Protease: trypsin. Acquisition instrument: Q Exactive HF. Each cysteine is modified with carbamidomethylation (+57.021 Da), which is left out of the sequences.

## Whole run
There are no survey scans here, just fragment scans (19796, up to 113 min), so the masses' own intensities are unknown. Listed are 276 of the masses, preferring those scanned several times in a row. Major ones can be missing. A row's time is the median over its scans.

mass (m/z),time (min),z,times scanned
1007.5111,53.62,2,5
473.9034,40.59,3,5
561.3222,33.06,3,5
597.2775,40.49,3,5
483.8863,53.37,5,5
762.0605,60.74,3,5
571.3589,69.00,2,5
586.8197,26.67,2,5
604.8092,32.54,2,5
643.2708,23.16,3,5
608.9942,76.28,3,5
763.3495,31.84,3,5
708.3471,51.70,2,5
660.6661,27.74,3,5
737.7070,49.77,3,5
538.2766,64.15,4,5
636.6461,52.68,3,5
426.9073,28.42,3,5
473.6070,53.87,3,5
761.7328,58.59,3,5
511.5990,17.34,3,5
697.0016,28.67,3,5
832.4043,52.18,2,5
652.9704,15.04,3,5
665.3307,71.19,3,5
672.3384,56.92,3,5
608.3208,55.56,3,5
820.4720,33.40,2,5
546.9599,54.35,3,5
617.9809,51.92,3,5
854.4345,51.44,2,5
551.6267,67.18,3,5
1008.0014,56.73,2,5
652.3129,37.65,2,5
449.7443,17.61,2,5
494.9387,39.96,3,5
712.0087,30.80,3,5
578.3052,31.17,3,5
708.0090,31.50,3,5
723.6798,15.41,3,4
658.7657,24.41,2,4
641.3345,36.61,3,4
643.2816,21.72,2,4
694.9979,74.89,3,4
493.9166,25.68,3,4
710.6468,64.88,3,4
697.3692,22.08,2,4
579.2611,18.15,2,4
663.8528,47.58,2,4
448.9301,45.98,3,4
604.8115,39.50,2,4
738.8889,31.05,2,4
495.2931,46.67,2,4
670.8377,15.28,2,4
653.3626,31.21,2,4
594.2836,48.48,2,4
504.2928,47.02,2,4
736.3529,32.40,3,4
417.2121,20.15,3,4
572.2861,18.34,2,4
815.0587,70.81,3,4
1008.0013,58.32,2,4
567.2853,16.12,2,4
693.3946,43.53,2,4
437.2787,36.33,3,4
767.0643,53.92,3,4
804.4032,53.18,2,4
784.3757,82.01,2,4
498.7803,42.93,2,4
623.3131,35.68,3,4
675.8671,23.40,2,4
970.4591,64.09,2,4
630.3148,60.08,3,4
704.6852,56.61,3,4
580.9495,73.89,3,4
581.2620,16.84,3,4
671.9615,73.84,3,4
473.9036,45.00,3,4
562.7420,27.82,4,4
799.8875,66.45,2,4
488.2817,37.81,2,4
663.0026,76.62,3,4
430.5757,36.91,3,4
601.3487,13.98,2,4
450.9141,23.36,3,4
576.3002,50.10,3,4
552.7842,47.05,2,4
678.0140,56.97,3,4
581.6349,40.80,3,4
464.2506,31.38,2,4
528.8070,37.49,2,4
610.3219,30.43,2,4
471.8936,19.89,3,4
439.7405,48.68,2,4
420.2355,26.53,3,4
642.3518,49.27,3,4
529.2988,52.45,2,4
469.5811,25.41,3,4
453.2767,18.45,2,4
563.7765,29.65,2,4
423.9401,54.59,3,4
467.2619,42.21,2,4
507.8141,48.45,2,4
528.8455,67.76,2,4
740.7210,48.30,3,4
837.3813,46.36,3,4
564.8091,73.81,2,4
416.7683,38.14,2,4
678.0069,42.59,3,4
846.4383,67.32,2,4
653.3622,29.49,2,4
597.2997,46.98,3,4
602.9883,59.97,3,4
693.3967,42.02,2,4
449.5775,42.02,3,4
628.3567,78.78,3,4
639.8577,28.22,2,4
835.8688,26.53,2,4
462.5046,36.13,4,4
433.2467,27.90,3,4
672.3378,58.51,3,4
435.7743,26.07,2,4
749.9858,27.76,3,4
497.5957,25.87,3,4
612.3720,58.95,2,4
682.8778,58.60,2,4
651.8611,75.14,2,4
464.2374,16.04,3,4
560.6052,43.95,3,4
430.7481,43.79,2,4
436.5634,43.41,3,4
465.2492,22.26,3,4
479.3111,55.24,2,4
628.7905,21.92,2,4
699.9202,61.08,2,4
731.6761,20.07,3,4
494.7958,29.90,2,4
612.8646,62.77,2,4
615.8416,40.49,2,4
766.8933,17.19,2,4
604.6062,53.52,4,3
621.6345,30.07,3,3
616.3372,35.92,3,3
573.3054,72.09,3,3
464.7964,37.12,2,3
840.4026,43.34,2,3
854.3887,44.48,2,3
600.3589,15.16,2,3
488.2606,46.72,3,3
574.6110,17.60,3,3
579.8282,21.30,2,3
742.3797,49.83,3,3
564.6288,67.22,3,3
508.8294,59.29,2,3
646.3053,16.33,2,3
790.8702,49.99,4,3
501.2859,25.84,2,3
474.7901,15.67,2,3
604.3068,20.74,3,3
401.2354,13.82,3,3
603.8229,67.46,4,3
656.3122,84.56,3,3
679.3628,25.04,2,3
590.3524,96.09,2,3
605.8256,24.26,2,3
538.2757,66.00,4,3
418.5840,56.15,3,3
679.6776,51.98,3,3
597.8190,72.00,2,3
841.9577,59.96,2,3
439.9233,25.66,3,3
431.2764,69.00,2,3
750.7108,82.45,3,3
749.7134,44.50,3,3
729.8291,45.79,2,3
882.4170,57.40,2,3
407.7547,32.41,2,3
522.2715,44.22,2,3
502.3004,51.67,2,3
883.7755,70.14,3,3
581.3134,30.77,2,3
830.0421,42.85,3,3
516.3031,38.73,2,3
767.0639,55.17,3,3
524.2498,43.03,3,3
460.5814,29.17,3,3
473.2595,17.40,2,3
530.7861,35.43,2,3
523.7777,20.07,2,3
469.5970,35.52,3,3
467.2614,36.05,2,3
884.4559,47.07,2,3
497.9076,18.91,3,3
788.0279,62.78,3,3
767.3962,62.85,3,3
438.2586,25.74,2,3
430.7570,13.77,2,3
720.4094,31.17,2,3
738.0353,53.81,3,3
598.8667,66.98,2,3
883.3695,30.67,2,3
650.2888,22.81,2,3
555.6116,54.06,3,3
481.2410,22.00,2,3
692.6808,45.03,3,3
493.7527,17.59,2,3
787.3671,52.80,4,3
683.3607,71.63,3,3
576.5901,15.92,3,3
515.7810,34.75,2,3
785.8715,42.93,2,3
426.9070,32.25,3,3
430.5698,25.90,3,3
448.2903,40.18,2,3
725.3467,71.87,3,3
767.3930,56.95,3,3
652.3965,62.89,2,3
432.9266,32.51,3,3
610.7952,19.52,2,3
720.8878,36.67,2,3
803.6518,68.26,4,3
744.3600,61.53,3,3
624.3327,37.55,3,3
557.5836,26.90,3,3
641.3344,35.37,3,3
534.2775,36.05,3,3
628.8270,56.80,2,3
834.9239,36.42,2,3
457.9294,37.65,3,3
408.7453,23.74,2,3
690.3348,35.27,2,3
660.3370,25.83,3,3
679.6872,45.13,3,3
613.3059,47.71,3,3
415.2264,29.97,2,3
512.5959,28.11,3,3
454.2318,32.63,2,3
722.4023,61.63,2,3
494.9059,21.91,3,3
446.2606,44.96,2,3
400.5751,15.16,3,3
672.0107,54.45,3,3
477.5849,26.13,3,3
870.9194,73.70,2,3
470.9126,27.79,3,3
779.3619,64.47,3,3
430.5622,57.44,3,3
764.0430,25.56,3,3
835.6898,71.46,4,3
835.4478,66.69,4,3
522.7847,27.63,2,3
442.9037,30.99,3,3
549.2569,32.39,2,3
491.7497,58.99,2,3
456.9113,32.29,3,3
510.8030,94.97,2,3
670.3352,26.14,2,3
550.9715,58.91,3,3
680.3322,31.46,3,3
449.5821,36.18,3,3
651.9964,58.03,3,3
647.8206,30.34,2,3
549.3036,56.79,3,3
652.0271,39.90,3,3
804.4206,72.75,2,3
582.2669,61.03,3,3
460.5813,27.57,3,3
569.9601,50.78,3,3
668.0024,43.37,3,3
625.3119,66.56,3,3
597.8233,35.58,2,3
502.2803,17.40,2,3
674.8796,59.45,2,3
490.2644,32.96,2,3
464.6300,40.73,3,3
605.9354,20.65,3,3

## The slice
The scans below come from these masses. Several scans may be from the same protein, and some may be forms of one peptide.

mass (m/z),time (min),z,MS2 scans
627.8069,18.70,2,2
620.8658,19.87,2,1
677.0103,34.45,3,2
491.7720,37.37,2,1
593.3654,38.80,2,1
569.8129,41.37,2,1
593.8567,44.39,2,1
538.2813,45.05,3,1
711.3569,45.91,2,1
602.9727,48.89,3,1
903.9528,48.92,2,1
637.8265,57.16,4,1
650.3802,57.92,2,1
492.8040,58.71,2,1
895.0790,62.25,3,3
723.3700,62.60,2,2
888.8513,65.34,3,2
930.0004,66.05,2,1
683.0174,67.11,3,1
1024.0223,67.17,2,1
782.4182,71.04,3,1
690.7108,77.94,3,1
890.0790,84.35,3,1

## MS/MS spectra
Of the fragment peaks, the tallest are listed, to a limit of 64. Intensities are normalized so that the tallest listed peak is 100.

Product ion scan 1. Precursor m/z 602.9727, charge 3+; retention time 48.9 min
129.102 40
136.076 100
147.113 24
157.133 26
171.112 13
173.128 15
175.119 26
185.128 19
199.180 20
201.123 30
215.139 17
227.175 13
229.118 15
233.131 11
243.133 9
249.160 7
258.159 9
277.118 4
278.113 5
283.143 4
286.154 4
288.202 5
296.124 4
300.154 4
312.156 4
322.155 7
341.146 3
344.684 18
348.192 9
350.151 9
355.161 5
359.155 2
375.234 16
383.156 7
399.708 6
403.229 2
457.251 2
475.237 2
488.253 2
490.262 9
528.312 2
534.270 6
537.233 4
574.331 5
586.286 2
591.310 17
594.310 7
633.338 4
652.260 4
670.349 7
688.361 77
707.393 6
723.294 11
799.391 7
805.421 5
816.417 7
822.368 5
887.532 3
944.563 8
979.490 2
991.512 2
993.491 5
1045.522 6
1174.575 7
Leading candidate: ALYWVETGAQPTDTVR
Chance of being right: 99%
Ion assignments: immonium Y = 136.076, a2 = 157.133, int(TV-CO) = 173.128, y1 = 175.119, b2 = 185.128, int(TV) = 201.123, int(VE) = 229.118, int(WV-CO) = 258.159, int(WV) = 286.154, int(YW-CO) = 322.155, y6^2 = 344.684, b3 = 348.192, int(YW) = 350.151, int(ETGA) = 359.155, y3 = 375.234, y7-H2O^2 = 399.708, y4 = 490.262, b4 = 534.270, y5 = 591.310, b5 = 633.338, y6-H2O = 670.349, y6 = 688.361, y7-NH3 = 799.391, y7 = 816.417, y10 = 1045.522, y11 = 1174.575

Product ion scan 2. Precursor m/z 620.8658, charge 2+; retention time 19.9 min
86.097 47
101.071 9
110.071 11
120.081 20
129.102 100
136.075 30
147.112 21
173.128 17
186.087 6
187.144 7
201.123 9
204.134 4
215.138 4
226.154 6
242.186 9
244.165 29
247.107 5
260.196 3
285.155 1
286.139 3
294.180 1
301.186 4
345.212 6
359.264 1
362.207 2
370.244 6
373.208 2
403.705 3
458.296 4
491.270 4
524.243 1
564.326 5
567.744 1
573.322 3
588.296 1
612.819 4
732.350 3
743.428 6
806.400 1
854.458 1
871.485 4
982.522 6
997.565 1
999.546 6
Leading candidate: IKQQGLDITPK
Chance of being right: 99%
Ion assignments: immonium L/I = 86.097, immonium Q = 101.071, y1-H2O = 129.102, y1 = 147.112, y2-H2O = 226.154, b2 = 242.186, y2 = 244.165, int(GLD) = 286.139, y3 = 345.212, b3 = 370.244, y4 = 458.296, y9-H2O^2 = 491.270, y10^2 = 564.326, y5 = 573.322, y7 = 743.428, y8-NH3 = 854.458, y8 = 871.485, y9-NH3 = 982.522, b9 = 997.565, y9 = 999.546

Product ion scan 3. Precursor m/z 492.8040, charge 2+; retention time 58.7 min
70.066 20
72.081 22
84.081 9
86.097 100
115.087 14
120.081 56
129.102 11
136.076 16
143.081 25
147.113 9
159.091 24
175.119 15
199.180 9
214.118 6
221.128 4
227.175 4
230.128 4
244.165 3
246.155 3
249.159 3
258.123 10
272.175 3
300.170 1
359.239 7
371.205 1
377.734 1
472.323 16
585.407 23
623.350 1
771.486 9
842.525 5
Leading candidate: AAAWLLLAR
Chance of being right: 99%
Ion assignments: immonium L/I = 86.097, a2 = 115.087, b2 = 143.081, immonium W = 159.091, y1 = 175.119, int(LL-CO) = 199.180, b3 = 214.118, int(LL) = 227.175, int(AW-CO) = 230.128, y2 = 246.155, int(AW) = 258.123, int(WL-CO) = 272.175, int(WL) = 300.170, y3 = 359.239, int(AWL) = 371.205, y6-NH3^2 = 377.734, y4 = 472.323, y5 = 585.407, y6 = 771.486, y7 = 842.525

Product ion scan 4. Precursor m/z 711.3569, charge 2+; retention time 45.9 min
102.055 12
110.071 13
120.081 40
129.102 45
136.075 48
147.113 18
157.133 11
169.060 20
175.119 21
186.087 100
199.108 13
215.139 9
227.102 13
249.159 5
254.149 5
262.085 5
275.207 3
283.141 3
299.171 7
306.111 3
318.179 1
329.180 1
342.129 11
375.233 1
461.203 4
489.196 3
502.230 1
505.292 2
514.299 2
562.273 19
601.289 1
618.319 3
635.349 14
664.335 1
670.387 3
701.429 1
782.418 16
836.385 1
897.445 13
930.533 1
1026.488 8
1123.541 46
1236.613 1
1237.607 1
Leading candidate: GQIPEDFPYTVR
Chance of being right: 99%
Ion assignments: immonium E = 102.055, immonium F = 120.081, immonium Y = 136.075, b2-NH3 = 169.060, y1 = 175.119, b2 = 186.087, int(PE-CO) = 199.108, int(PE) = 227.102, b3 = 299.171, int(PED) = 342.129, y3 = 375.233, int(PEDF) = 489.196, y9^2 = 562.273, y5-NH3 = 618.319, y5 = 635.349, y6 = 782.418, y7 = 897.445, y8 = 1026.488, y9 = 1123.541, y10 = 1236.613, y10 13C = 1237.607

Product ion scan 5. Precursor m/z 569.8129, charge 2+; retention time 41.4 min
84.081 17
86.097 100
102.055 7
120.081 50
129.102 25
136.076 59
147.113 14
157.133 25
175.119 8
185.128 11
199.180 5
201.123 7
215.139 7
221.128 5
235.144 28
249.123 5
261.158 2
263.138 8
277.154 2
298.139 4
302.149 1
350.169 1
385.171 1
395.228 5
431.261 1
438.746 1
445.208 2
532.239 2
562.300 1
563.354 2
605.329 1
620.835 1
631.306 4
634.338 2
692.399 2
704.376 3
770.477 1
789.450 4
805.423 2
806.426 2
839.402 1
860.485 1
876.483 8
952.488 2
Leading candidate: YVSPEAFVVK
Chance of being right: 99%
Ion assignments: immonium K-NH3 = 84.081, immonium E = 102.055, immonium F = 120.081, y1-H2O = 129.102, immonium Y = 136.076, y1 = 147.113, a2 = 235.144, b2 = 263.138, int(PEA) = 298.139, b3 = 350.169, int(SPEA) = 385.171, y7^2 = 395.228, y8^2 = 438.746, int(PEAF) = 445.208, y5 = 563.354, y6 = 692.399, y7 = 789.450, y8 = 876.483

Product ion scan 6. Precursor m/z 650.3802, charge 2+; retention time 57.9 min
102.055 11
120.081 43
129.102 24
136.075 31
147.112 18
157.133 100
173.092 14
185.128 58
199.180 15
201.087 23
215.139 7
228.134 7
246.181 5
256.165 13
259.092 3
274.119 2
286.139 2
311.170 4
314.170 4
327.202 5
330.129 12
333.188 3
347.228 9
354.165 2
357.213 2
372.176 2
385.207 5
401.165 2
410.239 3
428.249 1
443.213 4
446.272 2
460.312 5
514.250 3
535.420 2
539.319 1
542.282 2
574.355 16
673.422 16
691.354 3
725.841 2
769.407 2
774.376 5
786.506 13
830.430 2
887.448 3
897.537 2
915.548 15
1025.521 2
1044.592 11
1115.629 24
Leading candidate: AIAEELVNLTVK
Chance of being right: 99%
Ion assignments: immonium E = 102.055, y1-H2O = 129.102, y1 = 147.112, a2 = 157.133, int(AE-CO) = 173.092, b2 = 185.128, int(AE) = 201.087, int(LT) = 215.139, int(NL) = 228.134, y2 = 246.181, b3 = 256.165, int(EE) = 259.092, int(IAE) = 314.170, int(LVN) = 327.202, int(AEE) = 330.129, y3 = 347.228, int(EEL-H2O) = 354.165, a4 = 357.213, int(EEL) = 372.176, b4 = 385.207, int(VNLT) = 428.249, int(IAEE) = 443.213, y4 = 460.312, b5 = 514.250, y5 = 574.355, y6 = 673.422, y7 = 786.506, y8-H2O = 897.537, y8 = 915.548, y9 = 1044.592, y10 = 1115.629

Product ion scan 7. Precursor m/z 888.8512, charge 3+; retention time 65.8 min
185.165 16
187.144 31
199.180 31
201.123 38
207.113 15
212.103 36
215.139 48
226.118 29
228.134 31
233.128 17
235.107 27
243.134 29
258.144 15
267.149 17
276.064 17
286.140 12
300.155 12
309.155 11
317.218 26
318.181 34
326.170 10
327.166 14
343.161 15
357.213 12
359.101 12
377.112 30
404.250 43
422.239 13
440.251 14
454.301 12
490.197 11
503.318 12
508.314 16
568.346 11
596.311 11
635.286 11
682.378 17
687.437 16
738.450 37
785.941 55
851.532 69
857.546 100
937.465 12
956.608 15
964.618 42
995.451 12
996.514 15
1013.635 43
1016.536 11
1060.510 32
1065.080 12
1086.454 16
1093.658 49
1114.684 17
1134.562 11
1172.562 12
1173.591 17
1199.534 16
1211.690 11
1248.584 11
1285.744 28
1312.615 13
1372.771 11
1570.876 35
Leading candidate: GILKPGATIIEPTSGNTGVGLALVSAVK as its M+1 isotope
Chance of being right: 50%
Also possible: GLLKPGATIIEPTSGNTGVGLALVSAVK as its M+1 isotope, 50%
Leucine and isoleucine cannot be told apart here.
Ion assignments (best match): int(TI-CO) = 187.144, int(TI) = 215.139, int(PGA) = 226.118, int(IE) = 243.134, int(TGV) = 258.144, int(PTS) = 286.140, y3 = 317.218, int(PGAT) = 327.166, int(PTSG) = 343.161, int(VSAV) = 357.213, y4 = 404.250, int(PGATI) = 440.251, y5 = 503.318, y7 = 687.437, b8 = 738.450, y17^2 = 785.941, b9 = 851.532, y9 = 857.546, y10 = 956.608, b10 = 964.618, y11 = 1013.635, b11 = 1093.658, y12 = 1114.684, y13-NH3 = 1211.690, y14 = 1285.744, y15 = 1372.771, y17 = 1570.876

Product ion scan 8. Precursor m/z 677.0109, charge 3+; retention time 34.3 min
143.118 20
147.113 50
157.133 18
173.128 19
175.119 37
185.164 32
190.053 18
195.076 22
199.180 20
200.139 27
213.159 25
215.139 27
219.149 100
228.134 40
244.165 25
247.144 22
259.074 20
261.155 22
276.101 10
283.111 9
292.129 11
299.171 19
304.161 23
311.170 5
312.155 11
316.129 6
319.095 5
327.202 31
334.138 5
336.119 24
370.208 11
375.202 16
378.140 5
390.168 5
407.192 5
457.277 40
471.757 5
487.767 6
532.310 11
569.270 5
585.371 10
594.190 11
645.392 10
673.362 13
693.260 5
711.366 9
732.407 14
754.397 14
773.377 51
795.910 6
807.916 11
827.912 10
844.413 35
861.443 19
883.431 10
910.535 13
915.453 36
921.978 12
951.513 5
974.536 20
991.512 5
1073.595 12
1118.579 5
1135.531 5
Leading candidate: FVQM(ox)YGDVVLEM(ox)KPVNK
Chance of being right: 99%
Ion assignments: y1 = 147.113, a2 = 219.149, b2 = 247.144, y2 = 261.155, int(PVN) = 311.170, int(YGD) = 336.119, b3 = 375.202, int(LEM(ox)) = 390.168, y4 = 457.277, y8^2 = 487.767, y5 = 585.371, y6 = 732.407, y13^2 = 754.397, y14-CH4SO^2 = 795.910, y14^2 = 827.912, y7 = 861.443, y15-NH3^2 = 883.431, y8-CH4SO = 910.535, y8 = 974.536, y9 = 1073.595

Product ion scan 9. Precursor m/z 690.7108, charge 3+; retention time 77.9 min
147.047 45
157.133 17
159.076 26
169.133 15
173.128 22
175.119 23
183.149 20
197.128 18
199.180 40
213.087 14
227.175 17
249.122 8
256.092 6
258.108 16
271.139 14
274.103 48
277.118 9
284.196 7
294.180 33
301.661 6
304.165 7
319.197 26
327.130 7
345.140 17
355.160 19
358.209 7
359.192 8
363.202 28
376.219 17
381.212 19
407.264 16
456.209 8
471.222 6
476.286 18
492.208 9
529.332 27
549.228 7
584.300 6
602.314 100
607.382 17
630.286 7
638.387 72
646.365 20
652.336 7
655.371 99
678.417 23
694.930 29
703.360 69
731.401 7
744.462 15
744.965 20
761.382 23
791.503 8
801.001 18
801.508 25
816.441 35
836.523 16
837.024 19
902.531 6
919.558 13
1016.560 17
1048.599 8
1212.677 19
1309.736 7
Leading candidate: SADAFGVLPPVSILTPEQTK
Chance of being right: 99%
Ion assignments: b2 = 159.076, int(PV-CO) = 169.133, int(PV) = 197.128, int(IL-CO) = 199.180, int(IL) = 227.175, b3-H2O = 256.092, int(EQ) = 258.108, b3 = 274.103, int(PPV) = 294.180, y5^2 = 301.661, int(FGV) = 304.165, b4-H2O = 327.130, b4 = 345.140, int(PEQ) = 355.160, y3-H2O = 358.209, y3-NH3 = 359.192, y3 = 376.219, int(PPVS) = 381.212, int(VLPP) = 407.264, int(TPEQ) = 456.209, b5 = 492.208, b6 = 549.228, y5-H2O = 584.300, y5 = 602.314, int(PPVSIL) = 607.382, b7-H2O = 630.286, y12-H2O^2 = 646.365, y12^2 = 655.371, y6 = 703.360, b8 = 761.382, y7 = 816.441, y9 = 1016.560, y11 = 1212.677, y12 = 1309.736

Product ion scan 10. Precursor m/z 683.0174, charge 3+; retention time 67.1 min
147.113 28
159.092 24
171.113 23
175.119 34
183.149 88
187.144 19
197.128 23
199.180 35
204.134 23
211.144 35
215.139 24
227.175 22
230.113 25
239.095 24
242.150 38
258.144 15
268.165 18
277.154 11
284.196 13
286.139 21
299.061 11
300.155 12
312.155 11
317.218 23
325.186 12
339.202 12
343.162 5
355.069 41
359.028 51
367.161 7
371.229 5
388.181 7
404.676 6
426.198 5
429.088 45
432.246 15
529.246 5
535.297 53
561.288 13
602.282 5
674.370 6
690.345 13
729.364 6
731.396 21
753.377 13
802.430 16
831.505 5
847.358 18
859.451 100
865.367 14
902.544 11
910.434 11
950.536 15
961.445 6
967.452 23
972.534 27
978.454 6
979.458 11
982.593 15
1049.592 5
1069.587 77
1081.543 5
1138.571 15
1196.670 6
Leading candidate: TQSAFSEGGLPIGAGLEDLGK
Chance of being right: 99%
Ion assignments: y1 = 147.113, y2 = 204.134, b2 = 230.113, int(IGA) = 242.150, int(GLP) = 268.165, int(DLG) = 286.139, int(GLE) = 300.155, y3 = 317.218, int(GGLP) = 325.186, int(PIGA) = 339.202, b4 = 388.181, y4 = 432.246, y11^2 = 535.297, y5 = 561.288, y6 = 674.370, y7 = 731.396, y8 = 802.430, b9-H2O = 847.358, y9 = 859.451, b9 = 865.367, y10 = 972.534, b10 = 978.454, y11 = 1069.587

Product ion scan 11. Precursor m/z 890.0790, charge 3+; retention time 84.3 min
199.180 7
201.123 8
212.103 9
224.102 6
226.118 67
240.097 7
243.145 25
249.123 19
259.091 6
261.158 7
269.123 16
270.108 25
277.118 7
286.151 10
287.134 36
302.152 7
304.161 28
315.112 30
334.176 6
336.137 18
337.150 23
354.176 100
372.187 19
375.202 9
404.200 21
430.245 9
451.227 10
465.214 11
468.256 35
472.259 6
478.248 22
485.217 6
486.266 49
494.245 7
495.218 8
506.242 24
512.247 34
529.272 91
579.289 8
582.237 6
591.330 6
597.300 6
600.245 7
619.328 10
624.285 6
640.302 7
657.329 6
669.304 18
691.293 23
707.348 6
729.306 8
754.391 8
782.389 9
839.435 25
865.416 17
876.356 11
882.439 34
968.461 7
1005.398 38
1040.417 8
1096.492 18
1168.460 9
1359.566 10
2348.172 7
Leading candidate: GIFGMIYPGCPSTFEEPQQPQQR(cit)
Chance of being right: 85%
Ion assignments: y2-H2O = 286.151, y2-NH3 = 287.134, int(GMI) = 302.152, y2 = 304.161, int(PGC) = 315.112, int(FGM) = 336.137, int(PQQ) = 354.176, b4 = 375.202, int(PQQP) = 451.227, int(GMIY) = 465.214, a5 = 478.248, b5 = 506.242, y4-NH3 = 512.247, y4 = 529.272, int(PQQPQ) = 579.289, a6 = 591.330, int(PGCPST) = 600.245, b6 = 619.328, y5-NH3 = 640.302, y5 = 657.329, int(PSTFEE) = 691.293, int(PQQPQQ) = 707.348, a7 = 754.391, b7 = 782.389, y7-NH3 = 865.416, y7 = 882.439, b10 = 1096.492

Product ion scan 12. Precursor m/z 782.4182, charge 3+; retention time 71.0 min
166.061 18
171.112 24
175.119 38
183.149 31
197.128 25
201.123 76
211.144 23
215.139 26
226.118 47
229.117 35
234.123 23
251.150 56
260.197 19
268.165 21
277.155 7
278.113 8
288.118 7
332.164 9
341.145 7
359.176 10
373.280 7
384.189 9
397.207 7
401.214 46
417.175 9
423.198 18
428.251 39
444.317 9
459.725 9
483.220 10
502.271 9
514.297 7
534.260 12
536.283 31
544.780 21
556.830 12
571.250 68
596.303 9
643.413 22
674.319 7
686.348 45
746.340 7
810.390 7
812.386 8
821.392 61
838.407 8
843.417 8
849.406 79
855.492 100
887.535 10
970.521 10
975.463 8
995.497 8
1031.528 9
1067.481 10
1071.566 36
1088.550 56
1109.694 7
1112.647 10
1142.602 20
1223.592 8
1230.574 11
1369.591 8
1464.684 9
Leading candidate: LHPGGPFDPLGLATDPDQAALLK as its M+2 isotope
Chance of being right: 99%
Ion assignments: b2 = 251.150, y2 = 260.197, int(PLG) = 268.165, int(ATD) = 288.118, int(PDQ) = 341.145, y3 = 373.280, int(GPFD) = 417.175, y8^2 = 428.251, y4 = 444.317, b9^2 = 459.725, int(PDQAA) = 483.220, y10^2 = 536.283, b11^2 = 544.780, int(PGGPFD) = 571.250, int(PDQAAL) = 596.303, y6 = 643.413, b8 = 821.392, y8 = 855.492, y9 = 970.521, b10 = 1031.528, y10 = 1071.566, b11 = 1088.550, y11 = 1142.602

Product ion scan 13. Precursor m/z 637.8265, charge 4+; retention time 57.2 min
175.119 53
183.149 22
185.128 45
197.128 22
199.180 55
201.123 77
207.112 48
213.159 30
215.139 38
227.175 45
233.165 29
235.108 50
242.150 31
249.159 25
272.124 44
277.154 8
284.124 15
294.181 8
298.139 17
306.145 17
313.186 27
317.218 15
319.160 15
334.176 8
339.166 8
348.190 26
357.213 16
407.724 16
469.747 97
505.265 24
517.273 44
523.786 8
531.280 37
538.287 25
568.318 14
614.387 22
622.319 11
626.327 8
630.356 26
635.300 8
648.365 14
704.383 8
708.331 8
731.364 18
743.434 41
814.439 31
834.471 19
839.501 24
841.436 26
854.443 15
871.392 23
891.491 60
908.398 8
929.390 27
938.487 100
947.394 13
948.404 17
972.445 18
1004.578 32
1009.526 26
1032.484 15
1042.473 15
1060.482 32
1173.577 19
Leading candidate: EAEAWHGPSIIIAYAPCINHGLK as its M+1 isotope
Chance of being right: 90%
Ion assignments: int(AEA) = 272.124, int(AYA) = 306.145, y3 = 317.218, int(IAY) = 348.190, y8^2 = 469.747, y9^2 = 505.265, y5 = 568.318, y11^2 = 622.319, y7 = 841.436, y8 = 938.487, b9-H2O = 947.394, b9-H2O 13C = 948.404, y9 = 1009.526, b10-H2O = 1060.482, b11-H2O = 1173.577

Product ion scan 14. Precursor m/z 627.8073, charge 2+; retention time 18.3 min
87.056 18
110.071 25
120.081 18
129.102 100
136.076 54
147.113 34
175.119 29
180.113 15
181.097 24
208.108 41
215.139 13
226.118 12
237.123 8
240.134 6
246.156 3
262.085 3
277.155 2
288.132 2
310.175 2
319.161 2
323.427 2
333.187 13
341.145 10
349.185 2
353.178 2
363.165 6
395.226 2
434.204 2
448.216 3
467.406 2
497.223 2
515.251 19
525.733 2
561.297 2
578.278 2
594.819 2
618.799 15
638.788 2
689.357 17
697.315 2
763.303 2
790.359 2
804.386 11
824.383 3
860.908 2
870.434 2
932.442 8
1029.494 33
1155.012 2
Leading candidate: QPPGADQLDSAR
Chance of being right: 99%
Ion assignments: y1 = 175.119, b2-H2O = 208.108, b2 = 226.118, y2 = 246.156, y3 = 333.187, int(PGAD) = 341.145, b4-NH3 = 363.165, b5-NH3 = 434.204, y4 = 448.216, y10^2 = 515.251, y5 = 561.297, precursor-H2O^2 = 618.799, y6 = 689.357, y7 = 804.386, y9 = 932.442, y10 = 1029.494

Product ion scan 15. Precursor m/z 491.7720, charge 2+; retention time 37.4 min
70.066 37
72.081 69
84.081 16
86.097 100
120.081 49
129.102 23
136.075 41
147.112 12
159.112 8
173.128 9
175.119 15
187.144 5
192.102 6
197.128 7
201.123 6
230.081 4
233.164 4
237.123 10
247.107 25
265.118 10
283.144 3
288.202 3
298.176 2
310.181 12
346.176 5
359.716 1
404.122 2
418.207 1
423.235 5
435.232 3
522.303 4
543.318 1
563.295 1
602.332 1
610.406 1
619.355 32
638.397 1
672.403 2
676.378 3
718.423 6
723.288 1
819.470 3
Leading candidate: YTVPVTFR
Chance of being right: 99%
Ion assignments: immonium P = 70.066, immonium V = 72.081, immonium F = 120.081, immonium Y = 136.075, int(TV-CO) = 173.128, y1 = 175.119, int(VP) = 197.128, int(TV) = 201.123, a2 = 237.123, b2-H2O = 247.107, b2 = 265.118, int(TVP) = 298.176, y5^2 = 310.181, b3-H2O = 346.176, y6^2 = 359.716, y3 = 423.235, y4 = 522.303, y5-NH3 = 602.332, y5 = 619.355, y6 = 718.423, y7 = 819.470

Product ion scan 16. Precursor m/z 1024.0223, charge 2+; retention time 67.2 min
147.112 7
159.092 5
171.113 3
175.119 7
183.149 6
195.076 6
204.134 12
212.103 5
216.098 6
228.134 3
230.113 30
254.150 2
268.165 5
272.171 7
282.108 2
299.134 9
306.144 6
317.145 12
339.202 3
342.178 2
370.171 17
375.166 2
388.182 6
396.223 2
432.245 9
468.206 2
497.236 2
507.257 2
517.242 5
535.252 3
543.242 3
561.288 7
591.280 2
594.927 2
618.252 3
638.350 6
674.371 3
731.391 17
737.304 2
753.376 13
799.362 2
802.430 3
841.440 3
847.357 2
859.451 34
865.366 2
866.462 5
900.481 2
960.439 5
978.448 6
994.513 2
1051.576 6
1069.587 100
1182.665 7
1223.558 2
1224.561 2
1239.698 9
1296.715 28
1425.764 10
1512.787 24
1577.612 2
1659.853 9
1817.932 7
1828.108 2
Same neutral mass as scan 10, at another charge and at about the same time. The peaks in common include scan 10's y2, y4, y5, y6, y7, y8, y9 and y11.
Leading candidate: TQSAFSEGGLPIGAGLEDLGK
Chance of being right: 99%
Ion assignments: y1 = 147.112, int(GL) = 171.113, y2 = 204.134, b2-H2O = 212.103, int(QS) = 216.098, int(GGL) = 228.134, b2 = 230.113, int(GLP) = 268.165, b3-H2O = 299.134, int(SAF) = 306.144, b3 = 317.145, int(PIGA) = 339.202, b4-H2O = 370.171, b4 = 388.182, int(PIGAG) = 396.223, y4 = 432.245, a5 = 507.257, b5-H2O = 517.242, b5 = 535.252, y5 = 561.288, y6 = 674.371, y7 = 731.391, y8 = 802.430, y9-H2O = 841.440, b9-H2O = 847.357, y9 = 859.451, b9 = 865.366, b10-H2O = 960.439, b10 = 978.448, y11-H2O = 1051.576, y11 = 1069.587, y12 = 1182.665, y13 = 1239.698, y14 = 1296.715, y15 = 1425.764, y16 = 1512.787, y17 = 1659.853, y19 = 1817.932

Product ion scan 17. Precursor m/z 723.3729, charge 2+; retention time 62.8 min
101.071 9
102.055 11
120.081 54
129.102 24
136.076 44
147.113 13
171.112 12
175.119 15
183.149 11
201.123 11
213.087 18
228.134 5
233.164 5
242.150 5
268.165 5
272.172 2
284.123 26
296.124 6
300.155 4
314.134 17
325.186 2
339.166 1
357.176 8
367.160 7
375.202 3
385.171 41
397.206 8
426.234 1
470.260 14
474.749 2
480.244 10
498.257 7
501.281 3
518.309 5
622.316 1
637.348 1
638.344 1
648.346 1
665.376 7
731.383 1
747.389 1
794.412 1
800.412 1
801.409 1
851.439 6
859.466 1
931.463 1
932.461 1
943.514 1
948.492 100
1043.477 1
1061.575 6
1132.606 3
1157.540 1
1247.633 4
Leading candidate: TPDALPGEFPFVR
Chance of being right: 99%
Ion assignments: immonium E = 102.055, immonium F = 120.081, a2 = 171.112, y1 = 175.119, int(PD) = 213.087, int(LPG) = 268.165, int(PDA) = 284.123, b3-H2O = 296.124, int(DAL) = 300.155, b3 = 314.134, a4 = 357.176, b4-H2O = 367.160, b4 = 385.171, int(PDAL) = 397.206, a5 = 470.260, y8^2 = 474.749, b5-H2O = 480.244, b5 = 498.257, y4-NH3 = 501.281, y4 = 518.309, y5-NH3 = 648.346, y5 = 665.376, y6 = 794.412, y7 = 851.439, y8-NH3 = 931.463, y8-NH3 13C = 932.461, y8 = 948.492, y9 = 1061.575, y10 = 1132.606, y11 = 1247.633

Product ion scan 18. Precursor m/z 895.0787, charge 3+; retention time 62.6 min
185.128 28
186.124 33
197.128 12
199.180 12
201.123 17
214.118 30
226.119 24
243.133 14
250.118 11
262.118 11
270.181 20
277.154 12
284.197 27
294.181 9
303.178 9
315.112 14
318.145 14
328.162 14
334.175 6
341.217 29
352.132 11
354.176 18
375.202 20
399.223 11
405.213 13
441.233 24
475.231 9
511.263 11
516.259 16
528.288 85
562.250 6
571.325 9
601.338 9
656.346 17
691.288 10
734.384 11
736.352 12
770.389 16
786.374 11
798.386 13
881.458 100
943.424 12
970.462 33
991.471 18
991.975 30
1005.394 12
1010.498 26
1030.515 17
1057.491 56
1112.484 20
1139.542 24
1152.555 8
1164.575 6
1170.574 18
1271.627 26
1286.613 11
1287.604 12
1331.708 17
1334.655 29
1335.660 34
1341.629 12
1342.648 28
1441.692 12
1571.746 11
Leading candidate: GIFGM(ox)IYPGCPSTFEEPQQPQQR
Chance of being right: 90%
Ion assignments: y2 = 303.178, int(PGC) = 315.112, int(GM(ox)I) = 318.145, int(FGM(ox)) = 352.132, int(PQQ) = 354.176, b4 = 375.202, y7^2 = 441.233, y4-NH3 = 511.263, y4 = 528.288, int(PSTFE) = 562.250, b6-CH4SO = 571.325, y5 = 656.346, int(PSTFEE) = 691.288, b7-CH4SO = 734.384, a7 = 770.389, y13^2 = 786.374, b7 = 798.386, y7 = 881.458, y16^2 = 943.424, y8 = 1010.498, b10 = 1112.484, y9 = 1139.542, y10 = 1286.613, y13 = 1571.746

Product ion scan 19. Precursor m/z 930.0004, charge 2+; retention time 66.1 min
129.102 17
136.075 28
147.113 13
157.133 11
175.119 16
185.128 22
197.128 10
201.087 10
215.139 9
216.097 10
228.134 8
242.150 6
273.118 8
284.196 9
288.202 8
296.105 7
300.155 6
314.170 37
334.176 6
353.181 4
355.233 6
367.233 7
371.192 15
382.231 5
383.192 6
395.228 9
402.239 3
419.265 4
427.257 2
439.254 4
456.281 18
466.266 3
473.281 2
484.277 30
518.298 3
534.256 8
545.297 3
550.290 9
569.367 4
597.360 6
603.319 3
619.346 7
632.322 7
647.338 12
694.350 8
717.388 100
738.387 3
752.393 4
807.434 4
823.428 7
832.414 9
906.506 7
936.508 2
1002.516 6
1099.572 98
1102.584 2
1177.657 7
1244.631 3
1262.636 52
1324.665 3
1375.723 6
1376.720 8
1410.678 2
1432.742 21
Leading candidate: IAELGIYPAVDPLGSTSR
Chance of being right: 99%
Ion assignments: immonium Y = 136.075, a2 = 157.133, y1 = 175.119, b2 = 185.128, int(AE) = 201.087, int(LGI) = 284.196, int(ELG) = 300.155, b3 = 314.170, int(GIY) = 334.176, int(AELG) = 371.192, int(PAVD) = 383.192, b4 = 427.257, a5 = 456.281, b5-H2O = 466.266, b5 = 484.277, y11^2 = 550.290, a6 = 569.367, b6 = 597.360, y7 = 717.388, y8 = 832.414, y10 = 1002.516, y11 = 1099.572, y12-H2O = 1244.631, y12 = 1262.636, y13 = 1375.723, y13 13C = 1376.720, y14 = 1432.742

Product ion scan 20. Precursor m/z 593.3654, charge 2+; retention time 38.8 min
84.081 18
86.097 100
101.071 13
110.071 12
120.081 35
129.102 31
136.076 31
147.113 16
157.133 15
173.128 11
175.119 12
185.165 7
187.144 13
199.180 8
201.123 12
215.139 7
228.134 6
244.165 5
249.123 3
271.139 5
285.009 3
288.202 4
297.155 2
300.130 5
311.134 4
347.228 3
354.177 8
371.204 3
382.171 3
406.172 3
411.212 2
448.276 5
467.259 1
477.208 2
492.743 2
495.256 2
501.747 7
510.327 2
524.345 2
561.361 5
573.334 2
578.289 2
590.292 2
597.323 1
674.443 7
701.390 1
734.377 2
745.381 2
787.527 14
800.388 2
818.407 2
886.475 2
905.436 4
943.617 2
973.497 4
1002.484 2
Leading candidate: GANGVIIITTVK
Chance of being right: 99%
Ion assignments: immonium K-NH3 = 84.081, immonium L/I = 86.097, a2 = 101.071, y1-H2O = 129.102, y1 = 147.113, int(NGV) = 271.139, b4 = 300.130, y3 = 347.228, b5-NH3 = 382.171, y4 = 448.276, b6-NH3 = 495.256, y5 = 561.361, y6 = 674.443, y7 = 787.527, y9 = 943.617

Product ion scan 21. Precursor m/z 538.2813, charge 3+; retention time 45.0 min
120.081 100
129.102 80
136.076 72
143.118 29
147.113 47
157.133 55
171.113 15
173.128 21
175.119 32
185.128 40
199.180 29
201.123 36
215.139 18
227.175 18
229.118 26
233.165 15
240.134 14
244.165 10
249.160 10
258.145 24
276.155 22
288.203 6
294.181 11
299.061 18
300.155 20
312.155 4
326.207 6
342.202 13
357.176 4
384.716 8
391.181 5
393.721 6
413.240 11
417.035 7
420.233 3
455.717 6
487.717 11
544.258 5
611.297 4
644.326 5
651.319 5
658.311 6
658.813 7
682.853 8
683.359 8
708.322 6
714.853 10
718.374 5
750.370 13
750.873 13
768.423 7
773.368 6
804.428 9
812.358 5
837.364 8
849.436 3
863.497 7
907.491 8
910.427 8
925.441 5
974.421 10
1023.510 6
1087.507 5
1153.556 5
Leading candidate: IAIDLLHEGM(ox)IDEK
Chance of being right: 99%
Ion assignments: y1-H2O = 129.102, y1 = 147.113, a2 = 157.133, b2 = 185.128, y2-H2O = 258.145, y2 = 276.155, int(AID) = 300.155, int(IDL) = 342.202, y3 = 391.181, b4 = 413.240, y8-CH4SO^2 = 455.717, y8^2 = 487.717, y9^2 = 544.258, y6-CH4SO = 644.326, y11^2 = 658.311, y11^2 13C = 658.813, y12-CH4SO^2 = 682.853, y12-CH4SO^2 13C = 683.359, y6 = 708.322, y12^2 = 714.853, y13-CH4SO^2 = 718.374, y13^2 = 750.370, y13^2 13C = 750.873, y7-CH4SO = 773.368, y7 = 837.364, y8-CH4SO = 910.427, y8 = 974.421, y9-CH4SO = 1023.510, y9 = 1087.507

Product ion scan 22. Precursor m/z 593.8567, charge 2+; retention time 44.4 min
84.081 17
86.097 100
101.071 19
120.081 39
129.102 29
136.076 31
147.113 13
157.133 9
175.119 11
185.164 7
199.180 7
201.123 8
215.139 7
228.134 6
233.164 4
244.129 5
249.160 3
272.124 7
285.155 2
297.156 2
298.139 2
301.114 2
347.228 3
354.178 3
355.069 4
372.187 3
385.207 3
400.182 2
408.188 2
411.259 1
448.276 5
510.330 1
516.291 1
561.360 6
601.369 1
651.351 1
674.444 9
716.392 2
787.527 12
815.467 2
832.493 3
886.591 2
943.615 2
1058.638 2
Relative to scan 20, the neutral mass is about 0.98 Da heavier. Recurring here: that scan's y1, y3, y4, y5, y6, y7 and y9. Moved by the same mass: scan 20's b4 to 301.114.
Leading candidate: GAN(deam)GVIIITTVK
Chance of being right: 99%
Ion assignments: immonium K-NH3 = 84.081, immonium L/I = 86.097, a2 = 101.071, y1-H2O = 129.102, y1 = 147.113, int(TV) = 201.123, int(IT) = 215.139, int(N(deam)GV) = 272.124, b4 = 301.114, y3 = 347.228, a5 = 372.187, int(N(deam)GVI) = 385.207, b5 = 400.182, y4 = 448.276, y5 = 561.360, y6 = 674.444, y7 = 787.527, y8 = 886.591, y9 = 943.615, y10 = 1058.638

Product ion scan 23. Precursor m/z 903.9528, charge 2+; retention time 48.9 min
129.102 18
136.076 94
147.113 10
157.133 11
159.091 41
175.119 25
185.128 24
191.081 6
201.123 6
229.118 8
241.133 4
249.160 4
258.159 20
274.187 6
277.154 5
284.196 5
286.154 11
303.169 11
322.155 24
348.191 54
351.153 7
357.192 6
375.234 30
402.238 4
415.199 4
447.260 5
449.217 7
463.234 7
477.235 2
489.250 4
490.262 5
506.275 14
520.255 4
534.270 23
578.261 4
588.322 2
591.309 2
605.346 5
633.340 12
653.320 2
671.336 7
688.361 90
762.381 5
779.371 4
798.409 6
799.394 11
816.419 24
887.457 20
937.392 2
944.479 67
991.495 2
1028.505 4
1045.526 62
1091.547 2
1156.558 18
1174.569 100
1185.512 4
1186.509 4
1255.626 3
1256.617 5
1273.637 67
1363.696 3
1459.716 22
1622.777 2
The same neutral mass as scan 1, at another charge and at about the same time. Shared peaks include scan 1's y1, y3, y4, y5, y6, y7, y10 and y11.
Leading candidate: ALYWVETGAQPTDTVR
Chance of being right: 99%
Ion assignments: immonium Y = 136.076, a2 = 157.133, immonium W = 159.091, y1 = 175.119, b2 = 185.128, int(TV) = 201.123, int(VE) = 229.118, int(LY-CO) = 249.160, int(WV-CO) = 258.159, y2 = 274.187, int(LY) = 277.154, int(WV) = 286.154, b3 = 348.191, y3 = 375.234, int(WVE) = 415.199, int(YWV) = 449.217, int(LYW) = 463.234, y4 = 490.262, a4 = 506.275, b4 = 534.270, int(YWVE) = 578.261, y5 = 591.309, a5 = 605.346, b5 = 633.340, y6-NH3 = 671.336, y6 = 688.361, b6 = 762.381, y7-H2O = 798.409, y7-NH3 = 799.394, y7 = 816.419, y8 = 887.457, y9 = 944.479, b9 = 991.495, y10-NH3 = 1028.505, y10 = 1045.526, y11-H2O = 1156.558, y11 = 1174.569, y12-H2O = 1255.626, y12-NH3 = 1256.617, y12 = 1273.637, y13 = 1459.716, y14 = 1622.777

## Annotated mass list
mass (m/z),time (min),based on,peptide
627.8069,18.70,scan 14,QPPGADQLDSAR
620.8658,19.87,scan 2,IKQQGLDITPK
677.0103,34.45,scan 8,FVQM(ox)YGDVVLEM(ox)KPVNK
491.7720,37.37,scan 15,YTVPVTFR
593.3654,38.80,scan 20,GANGVIIITTVK
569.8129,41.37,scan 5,YVSPEAFVVK
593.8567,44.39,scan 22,GAN(deam)GVIIITTVK
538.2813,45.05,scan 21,IAIDLLHEGM(ox)IDEK
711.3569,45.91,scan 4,GQIPEDFPYTVR
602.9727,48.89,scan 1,ALYWVETGAQPTDTVR
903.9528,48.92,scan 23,ALYWVETGAQPTDTVR
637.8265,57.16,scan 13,EAEAWHGPSIIIAYAPCINHGLK as its M+1 isotope
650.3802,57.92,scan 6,AIAEELVNLTVK
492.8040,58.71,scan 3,AAAWLLLAR
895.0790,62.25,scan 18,GIFGM(ox)IYPGCPSTFEEPQQPQQR
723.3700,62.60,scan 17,TPDALPGEFPFVR
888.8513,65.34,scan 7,GILKPGATIIEPTSGNTGVGLALVSAVK as its M+1 isotope (I or L uncertain)
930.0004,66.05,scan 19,IAELGIYPAVDPLGSTSR
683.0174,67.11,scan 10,TQSAFSEGGLPIGAGLEDLGK
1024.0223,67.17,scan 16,TQSAFSEGGLPIGAGLEDLGK
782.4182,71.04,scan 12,LHPGGPFDPLGLATDPDQAALLK as its M+2 isotope
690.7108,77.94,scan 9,SADAFGVLPPVSILTPEQTK
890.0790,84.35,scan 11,GIFGMIYPGCPSTFEEPQQPQQR(cit)